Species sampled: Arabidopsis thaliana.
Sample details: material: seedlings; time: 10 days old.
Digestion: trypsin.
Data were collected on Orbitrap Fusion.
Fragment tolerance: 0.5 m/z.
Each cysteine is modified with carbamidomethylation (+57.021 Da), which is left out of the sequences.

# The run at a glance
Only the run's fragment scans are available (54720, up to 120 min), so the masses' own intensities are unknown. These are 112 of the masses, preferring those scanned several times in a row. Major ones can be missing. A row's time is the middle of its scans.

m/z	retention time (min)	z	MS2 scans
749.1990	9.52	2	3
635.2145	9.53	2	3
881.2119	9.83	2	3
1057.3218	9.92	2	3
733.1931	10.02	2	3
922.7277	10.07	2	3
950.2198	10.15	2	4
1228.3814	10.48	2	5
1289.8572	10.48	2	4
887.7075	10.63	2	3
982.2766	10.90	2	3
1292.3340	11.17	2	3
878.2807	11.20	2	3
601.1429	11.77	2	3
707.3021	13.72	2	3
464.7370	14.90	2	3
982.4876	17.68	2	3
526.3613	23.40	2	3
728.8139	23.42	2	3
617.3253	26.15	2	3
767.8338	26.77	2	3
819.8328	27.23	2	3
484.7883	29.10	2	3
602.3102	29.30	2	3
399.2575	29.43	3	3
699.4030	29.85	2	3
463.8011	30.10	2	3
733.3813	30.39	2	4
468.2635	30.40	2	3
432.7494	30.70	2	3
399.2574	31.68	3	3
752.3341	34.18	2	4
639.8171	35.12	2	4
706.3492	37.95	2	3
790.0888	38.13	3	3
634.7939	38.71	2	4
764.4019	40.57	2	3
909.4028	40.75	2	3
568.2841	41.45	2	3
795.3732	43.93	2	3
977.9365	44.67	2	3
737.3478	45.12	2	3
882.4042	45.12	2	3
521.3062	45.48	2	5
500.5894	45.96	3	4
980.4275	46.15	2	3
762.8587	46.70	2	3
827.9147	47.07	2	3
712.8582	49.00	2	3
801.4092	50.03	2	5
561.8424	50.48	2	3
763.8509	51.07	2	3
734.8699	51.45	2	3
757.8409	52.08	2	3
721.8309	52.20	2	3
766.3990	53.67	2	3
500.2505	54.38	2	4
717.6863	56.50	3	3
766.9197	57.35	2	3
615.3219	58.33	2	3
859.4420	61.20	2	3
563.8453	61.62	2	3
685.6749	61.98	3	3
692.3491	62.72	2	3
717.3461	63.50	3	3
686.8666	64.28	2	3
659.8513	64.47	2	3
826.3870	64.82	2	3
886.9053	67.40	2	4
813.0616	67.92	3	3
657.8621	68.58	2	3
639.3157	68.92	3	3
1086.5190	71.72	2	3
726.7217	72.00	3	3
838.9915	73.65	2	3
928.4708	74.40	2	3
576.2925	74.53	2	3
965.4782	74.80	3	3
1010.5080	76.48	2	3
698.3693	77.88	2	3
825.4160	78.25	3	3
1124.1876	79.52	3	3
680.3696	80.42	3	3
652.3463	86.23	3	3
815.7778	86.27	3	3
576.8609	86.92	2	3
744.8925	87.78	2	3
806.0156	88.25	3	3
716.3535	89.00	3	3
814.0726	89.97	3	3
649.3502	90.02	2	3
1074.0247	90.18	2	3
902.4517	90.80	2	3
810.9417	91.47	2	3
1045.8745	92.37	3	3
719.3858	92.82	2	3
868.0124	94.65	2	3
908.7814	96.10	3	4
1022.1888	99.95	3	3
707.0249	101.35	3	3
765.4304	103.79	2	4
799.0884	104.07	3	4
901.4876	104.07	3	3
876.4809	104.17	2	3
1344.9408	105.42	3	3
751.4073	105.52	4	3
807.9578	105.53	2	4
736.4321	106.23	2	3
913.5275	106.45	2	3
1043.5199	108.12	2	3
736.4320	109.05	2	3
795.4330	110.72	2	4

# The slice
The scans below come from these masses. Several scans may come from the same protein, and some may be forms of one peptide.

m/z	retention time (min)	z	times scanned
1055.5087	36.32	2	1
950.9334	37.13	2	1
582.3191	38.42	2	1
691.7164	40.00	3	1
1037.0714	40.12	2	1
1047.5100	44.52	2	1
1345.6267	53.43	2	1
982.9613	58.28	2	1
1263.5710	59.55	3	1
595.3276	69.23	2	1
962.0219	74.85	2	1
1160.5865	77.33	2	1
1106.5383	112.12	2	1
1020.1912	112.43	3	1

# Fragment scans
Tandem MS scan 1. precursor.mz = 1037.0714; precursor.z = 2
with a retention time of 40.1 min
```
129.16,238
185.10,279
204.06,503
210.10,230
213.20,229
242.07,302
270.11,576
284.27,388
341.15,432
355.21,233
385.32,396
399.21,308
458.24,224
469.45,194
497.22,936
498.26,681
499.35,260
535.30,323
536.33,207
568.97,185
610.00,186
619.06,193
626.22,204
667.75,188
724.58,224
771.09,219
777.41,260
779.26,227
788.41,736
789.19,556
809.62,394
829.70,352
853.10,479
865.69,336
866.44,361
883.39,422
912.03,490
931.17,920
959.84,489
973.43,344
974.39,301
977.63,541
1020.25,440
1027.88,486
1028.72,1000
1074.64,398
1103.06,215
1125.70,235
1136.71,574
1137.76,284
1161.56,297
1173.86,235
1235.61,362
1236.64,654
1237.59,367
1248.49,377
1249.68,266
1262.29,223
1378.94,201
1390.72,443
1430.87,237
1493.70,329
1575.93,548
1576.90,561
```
Best match: VIGVEPTESAILSGGKPGPHK (very high, 99%)
Source protein: Cysteine synthase, chloroplastic/chromoplastic (OASB, P47999)
Identified fragments:
284.27,y2
535.30,y5
777.41,y8
977.63,y10
1161.56,y12
1248.49,y13
1575.93,y16
788.41,y16^2+
853.10,y17^2+
931.17,y19^2+
213.20,b2
270.11,b3
129.16,y1-H2O
185.10,a2
242.07,a3
1027.88,precursor-H2O^2+
1249.68,y13 isotope
1576.90,y16 isotope

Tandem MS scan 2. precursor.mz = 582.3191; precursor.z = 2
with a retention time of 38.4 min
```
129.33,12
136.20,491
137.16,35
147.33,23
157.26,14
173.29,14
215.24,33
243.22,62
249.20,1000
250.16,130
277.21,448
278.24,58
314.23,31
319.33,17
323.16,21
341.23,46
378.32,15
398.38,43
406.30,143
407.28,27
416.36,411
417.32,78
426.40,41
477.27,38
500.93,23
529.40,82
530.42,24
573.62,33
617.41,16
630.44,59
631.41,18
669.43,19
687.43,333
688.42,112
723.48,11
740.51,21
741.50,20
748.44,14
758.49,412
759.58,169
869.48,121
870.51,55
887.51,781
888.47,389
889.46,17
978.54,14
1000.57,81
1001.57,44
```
Best match: YLEAGTLPTAK (very high, 99%)
Source protein: ATP synthase gamma chain 1, chloroplastic (ATPC1, Q01908)
Identified fragments:
147.33,y1
319.33,y3
416.36,y4
529.40,y5
630.44,y6
687.43,y7
758.49,y8
887.51,y9
1000.57,y10
500.93,y10^2+
277.21,b2
406.30,b3
477.27,b4
748.44,b7
398.38,y4-H2O
669.43,y7-H2O
740.51,y8-H2O
869.48,y9-H2O
249.20,a2
407.28,b3 isotope
417.32,y4 isotope
530.42,y5 isotope
631.41,y6 isotope
688.42,y7 isotope
759.58,y8 isotope
888.47,y9 isotope
1001.57,y10 isotope

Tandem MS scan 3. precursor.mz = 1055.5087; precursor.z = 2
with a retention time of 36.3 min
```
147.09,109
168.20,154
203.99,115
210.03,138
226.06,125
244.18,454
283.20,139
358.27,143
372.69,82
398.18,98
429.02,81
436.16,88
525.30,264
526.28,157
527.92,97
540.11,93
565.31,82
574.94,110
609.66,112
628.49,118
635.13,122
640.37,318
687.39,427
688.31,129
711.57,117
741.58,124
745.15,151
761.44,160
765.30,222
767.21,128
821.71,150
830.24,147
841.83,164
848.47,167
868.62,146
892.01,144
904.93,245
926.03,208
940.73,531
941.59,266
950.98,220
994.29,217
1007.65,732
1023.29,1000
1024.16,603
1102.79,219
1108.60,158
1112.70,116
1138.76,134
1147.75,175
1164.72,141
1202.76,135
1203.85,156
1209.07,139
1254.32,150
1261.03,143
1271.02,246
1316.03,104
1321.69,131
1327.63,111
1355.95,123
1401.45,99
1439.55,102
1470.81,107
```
Best match: KTPNSYM[Oxidation]LQQFDNPANPK isolated at M+1 (very high, 98%)
Source protein: Cysteine synthase, chloroplastic/chromoplastic (OASB, P47999)
Identified fragments:
147.09,y1
244.18,y2
358.27,y3
429.02,y4
640.37,y6
892.01,y15^2+
940.73,y16^2+
226.06,y2-H2O

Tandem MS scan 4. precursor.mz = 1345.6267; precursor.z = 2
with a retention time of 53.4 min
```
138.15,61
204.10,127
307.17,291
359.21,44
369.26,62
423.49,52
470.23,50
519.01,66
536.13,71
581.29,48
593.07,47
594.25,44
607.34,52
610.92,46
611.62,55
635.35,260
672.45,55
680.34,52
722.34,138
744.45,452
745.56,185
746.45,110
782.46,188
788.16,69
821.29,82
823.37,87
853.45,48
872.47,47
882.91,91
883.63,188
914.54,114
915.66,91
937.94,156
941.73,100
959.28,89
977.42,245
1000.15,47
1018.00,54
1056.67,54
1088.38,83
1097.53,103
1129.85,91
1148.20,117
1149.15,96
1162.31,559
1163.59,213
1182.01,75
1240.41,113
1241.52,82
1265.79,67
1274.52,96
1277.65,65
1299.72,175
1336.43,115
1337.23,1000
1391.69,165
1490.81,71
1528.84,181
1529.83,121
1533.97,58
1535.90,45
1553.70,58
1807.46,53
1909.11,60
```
Best match: IVGVEHFTGPYVNDGQGPTSVNDCK (very high, 99%)
Source protein: EP1-like glycoprotein 2 (At1g78830, Q9ZVA2) (or a close relative)
Identified fragments:
307.17,y2
536.13,y4
722.34,y6
823.37,y7
977.42,y9
1277.65,y12
1391.69,y13
1490.81,y14
369.26,b4
782.46,b7
883.63,b8
1299.72,b12
1528.84,b14
470.23,a5
607.34,a6
635.35,y5 or b6
1336.43,precursor-H2O^2+
1529.83,b14 isotope

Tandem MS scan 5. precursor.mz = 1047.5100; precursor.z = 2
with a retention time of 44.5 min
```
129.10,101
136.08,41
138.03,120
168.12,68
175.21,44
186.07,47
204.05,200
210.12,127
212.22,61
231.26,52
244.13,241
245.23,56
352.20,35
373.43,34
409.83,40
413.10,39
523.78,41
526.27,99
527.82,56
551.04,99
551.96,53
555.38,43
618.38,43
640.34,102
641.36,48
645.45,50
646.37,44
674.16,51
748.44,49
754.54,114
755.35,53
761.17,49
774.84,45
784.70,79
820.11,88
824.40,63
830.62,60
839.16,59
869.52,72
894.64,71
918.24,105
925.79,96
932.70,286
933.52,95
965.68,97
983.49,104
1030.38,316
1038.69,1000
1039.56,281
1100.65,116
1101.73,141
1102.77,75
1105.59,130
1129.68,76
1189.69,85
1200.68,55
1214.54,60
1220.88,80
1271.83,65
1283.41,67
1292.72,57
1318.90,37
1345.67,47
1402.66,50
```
Best match: KTPNSYMLQQFDNPANPK isolated at M+1 (high, 90%) / KTPN[Deamidated]SYMLQQFDNPANPK (very low, 5%)
Source protein: Cysteine synthase, chloroplastic/chromoplastic (OASB, P47999)
Identified fragments (first sequence):
244.13,y2
526.27,y5
640.34,y6
1030.38,y9
1402.66,y12
932.70,y16^2+
129.10,y1-H2O
212.22,b2-H2O
674.16,b6-NH3
918.24,b8-NH3
413.10,a4
136.08,imm Y
641.36,y6 isotope

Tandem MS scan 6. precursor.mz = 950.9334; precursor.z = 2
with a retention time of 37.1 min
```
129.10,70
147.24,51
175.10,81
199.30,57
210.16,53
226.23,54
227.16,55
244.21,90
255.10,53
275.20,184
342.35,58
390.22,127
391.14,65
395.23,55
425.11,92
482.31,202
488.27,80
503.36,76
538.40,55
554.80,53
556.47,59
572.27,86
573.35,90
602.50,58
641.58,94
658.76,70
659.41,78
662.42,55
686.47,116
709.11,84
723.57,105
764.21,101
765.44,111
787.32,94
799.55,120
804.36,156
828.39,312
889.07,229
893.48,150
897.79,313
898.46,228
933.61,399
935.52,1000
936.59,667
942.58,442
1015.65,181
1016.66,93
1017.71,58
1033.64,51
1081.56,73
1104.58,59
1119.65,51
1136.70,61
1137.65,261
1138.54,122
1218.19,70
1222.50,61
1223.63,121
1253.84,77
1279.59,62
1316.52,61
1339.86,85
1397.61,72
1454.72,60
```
Best match: TSDSNGSDGPYSMVLDKK (very high, 99%)
Source protein: EP1-like glycoprotein 2 (At1g78830, Q9ZVA2)
Identified fragments:
147.24,y1
275.20,y2
390.22,y3
503.36,y4
602.50,y5
1137.65,y10
1339.86,y12
799.55,y15^2+
764.21,b8
1081.56,b11
129.10,y1-H2O
1119.65,y10-H2O
488.27,b5-NH3
804.36,b9-NH3
1138.54,y10 isotope

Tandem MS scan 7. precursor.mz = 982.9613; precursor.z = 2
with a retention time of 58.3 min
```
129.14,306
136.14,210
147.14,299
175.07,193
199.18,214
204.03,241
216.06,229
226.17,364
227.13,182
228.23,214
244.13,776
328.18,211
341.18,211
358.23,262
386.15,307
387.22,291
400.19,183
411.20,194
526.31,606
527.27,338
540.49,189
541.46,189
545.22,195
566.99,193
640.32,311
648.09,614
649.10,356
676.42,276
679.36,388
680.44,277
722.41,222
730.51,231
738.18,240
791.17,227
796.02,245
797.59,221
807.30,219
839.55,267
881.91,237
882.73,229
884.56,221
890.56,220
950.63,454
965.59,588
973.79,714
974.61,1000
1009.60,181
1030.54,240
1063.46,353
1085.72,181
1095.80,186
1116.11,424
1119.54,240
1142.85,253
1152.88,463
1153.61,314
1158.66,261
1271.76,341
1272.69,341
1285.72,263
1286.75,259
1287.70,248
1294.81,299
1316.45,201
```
Best match: TPNSYMLQQFDNPANPK (very high, 99%)
Source protein: Cysteine synthase, chloroplastic/chromoplastic (OASB, P47999)
Identified fragments:
147.14,y1
244.13,y2
358.23,y3
526.31,y5
640.32,y6
1030.54,y9
1158.66,y10
1271.76,y11
199.18,b2
400.19,b4
807.30,b7
1063.46,b9
129.14,y1-H2O
226.17,y2-H2O
341.18,y3-NH3
411.20,y4-H2O
545.22,b5-H2O
973.79,precursor-H2O^2+
136.14,imm Y
1272.69,y11 isotope

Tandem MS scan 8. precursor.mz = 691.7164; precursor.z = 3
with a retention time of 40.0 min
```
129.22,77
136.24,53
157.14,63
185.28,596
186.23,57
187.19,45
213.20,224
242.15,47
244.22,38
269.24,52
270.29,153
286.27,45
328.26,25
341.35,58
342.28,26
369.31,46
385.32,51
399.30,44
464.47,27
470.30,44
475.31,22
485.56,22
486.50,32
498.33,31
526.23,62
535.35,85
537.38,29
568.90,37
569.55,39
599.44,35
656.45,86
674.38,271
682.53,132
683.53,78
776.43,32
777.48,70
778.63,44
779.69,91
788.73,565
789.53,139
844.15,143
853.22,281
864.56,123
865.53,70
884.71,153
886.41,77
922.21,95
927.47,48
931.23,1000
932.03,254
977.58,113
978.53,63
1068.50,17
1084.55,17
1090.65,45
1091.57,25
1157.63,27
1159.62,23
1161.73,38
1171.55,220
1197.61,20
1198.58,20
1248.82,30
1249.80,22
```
The same neutral mass as scan 1, in a different charge state and at about the same time. The peaks in common include scan 1's y5, y8, y10, y12, y13, y16^2+, y17^2+ and y19^2+.
Best match: VIGVEPTESAILSGGKPGPHK (very high, 99%)
Source protein: Cysteine synthase, chloroplastic/chromoplastic (OASB, P47999)
Identified fragments:
535.35,y5
777.48,y8
864.56,y9
977.58,y10
1090.65,y11
1161.73,y12
1248.82,y13
788.73,y16^2+
853.22,y17^2+
931.23,y19^2+
213.20,b2
270.29,b3
369.31,b4
498.33,b5
129.22,y1-H2O
779.69,y16-H2O^2+
844.15,y17-H2O^2+
922.21,y19-H2O^2+
185.28,a2
242.15,a3
341.35,a4
470.30,a5
778.63,y8 isotope
865.53,y9 isotope
1091.57,y11 isotope
1249.80,y13 isotope

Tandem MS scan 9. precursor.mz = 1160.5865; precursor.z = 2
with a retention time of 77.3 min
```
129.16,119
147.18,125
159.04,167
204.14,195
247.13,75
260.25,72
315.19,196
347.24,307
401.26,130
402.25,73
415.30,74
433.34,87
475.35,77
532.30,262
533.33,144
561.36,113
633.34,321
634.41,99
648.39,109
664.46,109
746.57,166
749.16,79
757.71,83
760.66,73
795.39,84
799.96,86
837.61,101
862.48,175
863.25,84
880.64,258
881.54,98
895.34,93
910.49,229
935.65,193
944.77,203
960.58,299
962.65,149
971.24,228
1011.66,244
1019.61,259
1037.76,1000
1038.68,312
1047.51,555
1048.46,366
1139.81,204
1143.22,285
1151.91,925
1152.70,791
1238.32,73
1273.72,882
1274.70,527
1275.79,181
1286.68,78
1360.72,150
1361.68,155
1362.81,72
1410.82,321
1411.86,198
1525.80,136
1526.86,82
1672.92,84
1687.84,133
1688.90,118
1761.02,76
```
Best match: FVWQSFDHPTDTLLTGQSLK (very high, 99%)
Source protein: EP1-like glycoprotein 2 (At1g78830, Q9ZVA2)
Identified fragments:
147.18,y1
260.25,y2
347.24,y3
475.35,y4
532.30,y5
633.34,y6
746.57,y7
960.58,y9
1273.72,y12
1410.82,y13
1525.80,y14
1672.92,y15
880.64,y16^2+
944.77,y17^2+
1037.76,y18^2+
247.13,b2
433.34,b3
561.36,b4
648.39,b5
795.39,b6
910.49,b7
1047.51,b8
1360.72,b11
1687.84,b14
129.16,y1-H2O
935.65,y17-H2O^2+
415.30,b3-H2O
1761.02,a15
1151.91,precursor-H2O^2+
159.04,imm W
634.41,y6 isotope
1048.46,b8 isotope
1274.70,y12 isotope
1361.68,b11 isotope
1411.86,y13 isotope
1526.86,y14 isotope
1688.90,b14 isotope

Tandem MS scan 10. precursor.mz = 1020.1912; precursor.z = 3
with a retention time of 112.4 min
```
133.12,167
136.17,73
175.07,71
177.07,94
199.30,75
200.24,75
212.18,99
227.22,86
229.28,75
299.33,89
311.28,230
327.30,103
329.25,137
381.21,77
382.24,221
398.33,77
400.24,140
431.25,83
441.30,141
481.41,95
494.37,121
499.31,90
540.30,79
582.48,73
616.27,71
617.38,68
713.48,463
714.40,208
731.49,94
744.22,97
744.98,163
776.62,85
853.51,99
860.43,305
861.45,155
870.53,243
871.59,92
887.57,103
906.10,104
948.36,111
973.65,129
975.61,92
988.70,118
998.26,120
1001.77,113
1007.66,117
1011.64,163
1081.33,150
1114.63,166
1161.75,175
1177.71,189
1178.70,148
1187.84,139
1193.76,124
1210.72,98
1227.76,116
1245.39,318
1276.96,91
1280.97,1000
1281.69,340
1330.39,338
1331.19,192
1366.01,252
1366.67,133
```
Best match: QVVALCQAPFLLDDPNVGM[Oxidation]LFPADAIAR isolated at M+1 (high, 90%)
Source protein: Glutamate--glyoxylate aminotransferase 1 (GGAT1, Q9LR30)
Identified fragments:
175.07,y1
616.27,y6
713.48,y7
860.43,y8
973.65,y9
1177.71,y11
1330.39,y24^2+
1366.67,y25^2+
327.30,b3
398.33,b4
870.53,b8
1114.63,b10
1227.76,b11
229.28,y2-NH3
381.21,b4-NH3
494.37,b5-NH3
853.51,b8-NH3
1210.72,b11-NH3
299.33,a3
714.40,y7 isotope
861.45,y8 isotope
871.59,b8 isotope
1178.70,y11 isotope

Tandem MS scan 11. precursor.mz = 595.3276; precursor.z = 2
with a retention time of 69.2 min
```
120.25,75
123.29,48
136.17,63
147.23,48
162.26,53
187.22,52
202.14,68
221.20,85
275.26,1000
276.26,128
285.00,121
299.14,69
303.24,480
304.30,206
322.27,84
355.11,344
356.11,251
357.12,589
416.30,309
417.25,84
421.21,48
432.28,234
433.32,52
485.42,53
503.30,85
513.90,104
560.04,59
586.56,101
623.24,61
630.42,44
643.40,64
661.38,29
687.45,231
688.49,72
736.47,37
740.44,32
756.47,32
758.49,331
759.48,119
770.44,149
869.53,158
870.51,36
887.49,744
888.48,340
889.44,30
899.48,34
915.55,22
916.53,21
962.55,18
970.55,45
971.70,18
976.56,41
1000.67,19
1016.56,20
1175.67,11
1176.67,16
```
Against scan 2, this peptide measures about 26.02 Da heavier. The peaks in common include scan 2's y1, y4, y6, y7, y8, y9 and y10. Moved by the same mass: scan 2's b2 to 303.24, b3 to 432.28, b4 to 503.30.
Best match: [Delta:H(2)C(2)]-YLEAGTLPTAK (moderate, 80%) / another sequence or form (very low, 20%)
Source protein: ATP synthase gamma chain 1, chloroplastic (ATPC1, Q01908), if the peptide is right
Identified fragments:
147.23,y1
416.30,y4
630.42,y6
687.45,y7
758.49,y8
887.49,y9
1000.67,y10
303.24,b2
432.28,b3
503.30,b4
661.38,b6
740.44,y8-H2O
869.53,y9-H2O
485.42,b4-H2O
643.40,b6-H2O
756.47,b7-H2O
162.26,a1
275.26,a2
586.56,precursor-H2O^2+
136.17,imm Y
417.25,y4 isotope
433.32,b3 isotope
688.49,y7 isotope
759.48,y8 isotope
888.48,y9 isotope

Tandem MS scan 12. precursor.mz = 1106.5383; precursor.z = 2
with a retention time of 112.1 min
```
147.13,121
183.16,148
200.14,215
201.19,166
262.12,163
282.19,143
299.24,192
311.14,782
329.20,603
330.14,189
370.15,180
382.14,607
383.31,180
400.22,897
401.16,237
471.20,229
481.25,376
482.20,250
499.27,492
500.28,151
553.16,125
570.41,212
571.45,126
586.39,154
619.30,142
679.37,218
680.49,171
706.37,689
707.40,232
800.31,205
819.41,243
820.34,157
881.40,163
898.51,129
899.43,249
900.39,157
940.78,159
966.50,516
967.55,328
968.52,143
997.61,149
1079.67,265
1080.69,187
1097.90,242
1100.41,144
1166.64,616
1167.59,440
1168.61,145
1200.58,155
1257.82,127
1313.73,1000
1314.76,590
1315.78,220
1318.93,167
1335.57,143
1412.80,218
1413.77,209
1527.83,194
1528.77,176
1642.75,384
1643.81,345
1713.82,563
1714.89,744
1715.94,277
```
Best match: EAQAVADDVFSLFISEEVDK (very high, 99%)
Source protein: ATP synthase gamma chain 1, chloroplastic (ATPC1, Q01908)
Identified fragments:
147.13,y1
262.12,y2
619.30,y5
706.37,y6
819.41,y7
966.50,y8
1079.67,y9
1166.64,y10
1313.73,y11
1412.80,y12
1527.83,y13
1642.75,y14
1713.82,y15
329.20,b3
400.22,b4
499.27,b5
570.41,b6
800.31,b8
899.43,b9
997.61,y18-H2O^2+
183.16,b2-H2O
311.14,b3-H2O
382.14,b4-H2O
481.25,b5-H2O
553.16,b6-NH3
881.40,b9-H2O
471.20,a5
383.31,b4-H2O isotope
401.16,b4 isotope
500.28,b5 isotope
707.40,y6 isotope
820.34,y7 isotope
900.39,b9 isotope
967.55,y8 isotope
1080.69,y9 isotope
1167.59,y10 isotope
1314.76,y11 isotope
1413.77,y12 isotope
1528.77,y13 isotope
1643.81,y14 isotope
1714.89,y15 isotope

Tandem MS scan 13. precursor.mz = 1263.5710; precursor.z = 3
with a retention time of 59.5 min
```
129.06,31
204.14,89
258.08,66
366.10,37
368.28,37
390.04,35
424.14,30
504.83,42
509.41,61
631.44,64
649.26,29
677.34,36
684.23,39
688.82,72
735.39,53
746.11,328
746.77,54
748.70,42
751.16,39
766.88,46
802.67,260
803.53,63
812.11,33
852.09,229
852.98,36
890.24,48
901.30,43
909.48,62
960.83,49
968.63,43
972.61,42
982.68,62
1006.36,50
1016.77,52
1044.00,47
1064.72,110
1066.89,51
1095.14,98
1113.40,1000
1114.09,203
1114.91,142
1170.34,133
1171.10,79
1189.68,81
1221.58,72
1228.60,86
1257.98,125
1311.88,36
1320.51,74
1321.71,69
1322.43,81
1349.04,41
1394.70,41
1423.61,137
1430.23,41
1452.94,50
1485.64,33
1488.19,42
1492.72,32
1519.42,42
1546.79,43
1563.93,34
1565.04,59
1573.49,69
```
Best match: no peptide assigned

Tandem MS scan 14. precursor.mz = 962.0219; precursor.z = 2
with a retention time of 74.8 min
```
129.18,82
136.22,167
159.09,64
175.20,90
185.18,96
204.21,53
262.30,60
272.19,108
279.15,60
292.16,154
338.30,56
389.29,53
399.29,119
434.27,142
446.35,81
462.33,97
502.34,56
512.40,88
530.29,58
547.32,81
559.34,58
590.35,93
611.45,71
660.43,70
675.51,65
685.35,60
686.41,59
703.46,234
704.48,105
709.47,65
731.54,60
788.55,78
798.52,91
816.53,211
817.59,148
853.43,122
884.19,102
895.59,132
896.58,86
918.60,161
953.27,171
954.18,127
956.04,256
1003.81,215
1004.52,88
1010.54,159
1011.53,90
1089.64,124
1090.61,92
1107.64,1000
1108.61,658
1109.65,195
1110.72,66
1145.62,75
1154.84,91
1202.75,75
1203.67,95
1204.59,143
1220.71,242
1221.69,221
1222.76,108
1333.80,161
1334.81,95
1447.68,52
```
Best match: GVTGFQILPN[Deamidated]GNIVLHDK (high, 90%) / GVTGFQILPNGN[Deamidated]IVLHDK (very low, 5%)
Source protein: EP1-like glycoprotein 2 (At1g78830, Q9ZVA2)
Identified fragments (first sequence):
262.30,y2
399.29,y3
512.40,y4
611.45,y5
895.59,y8
1010.54,y9
1107.64,y10
1220.71,y11
1333.80,y12
731.54,y13^2+
884.19,y16^2+
462.33,b5
590.35,b6
703.46,b7
816.53,b8
1089.64,y10-H2O
1202.75,y11-H2O
1203.67,y11-NH3
685.35,b7-H2O
798.52,b8-H2O
434.27,a5
675.51,a7
788.55,a8
129.18,a2 or y1-H2O
953.27,precursor-H2O^2+
704.48,b7 isotope
1108.61,y10 isotope
1221.69,y11 isotope
1334.81,y12 isotope

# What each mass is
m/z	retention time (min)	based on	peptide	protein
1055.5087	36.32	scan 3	KTPNSYM[Oxidation]LQQFDNPANPK isolated at M+1	OASB
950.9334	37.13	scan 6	TSDSNGSDGPYSMVLDKK	At1g78830
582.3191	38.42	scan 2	YLEAGTLPTAK	ATPC1
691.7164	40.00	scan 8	VIGVEPTESAILSGGKPGPHK	OASB
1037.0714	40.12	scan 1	VIGVEPTESAILSGGKPGPHK	OASB
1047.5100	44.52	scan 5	KTPNSYMLQQFDNPANPK isolated at M+1	OASB
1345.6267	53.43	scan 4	IVGVEHFTGPYVNDGQGPTSVNDCK	At1g78830 (or a close relative)
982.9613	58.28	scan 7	TPNSYMLQQFDNPANPK	OASB
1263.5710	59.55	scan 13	unknown	-
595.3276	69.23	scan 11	[Delta:H(2)C(2)]-YLEAGTLPTAK (uncertain)	ATPC1, if the peptide is right
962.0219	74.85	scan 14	GVTGFQILPN[Deamidated]GNIVLHDK (site uncertain)	At1g78830
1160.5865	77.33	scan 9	FVWQSFDHPTDTLLTGQSLK	At1g78830
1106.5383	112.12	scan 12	EAQAVADDVFSLFISEEVDK	ATPC1
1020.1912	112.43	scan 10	QVVALCQAPFLLDDPNVGM[Oxidation]LFPADAIAR isolated at M+1	GGAT1

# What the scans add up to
- Scans 1, 3, 5, 7 and 8: 3 peptides of Cysteine synthase, chloroplastic/chromoplastic (OASB, P47999). These scans cover residues 208-225 and 272-292 of its 392 residues.
- Scans 2 and 12: 2 peptides of ATP synthase gamma chain 1, chloroplastic (ATPC1, Q01908). These scans cover residues 188-218 of its 373 residues. Scan 11 may belong here too.
- Scans 4, 6, 9 and 14: 4 peptides of EP1-like glycoprotein 2 (At1g78830, Q9ZVA2). These scans cover residues 136-153, 157-176, 187-204 and 387-411 of its 455 residues. 1 of the peptides could also come from a close relative.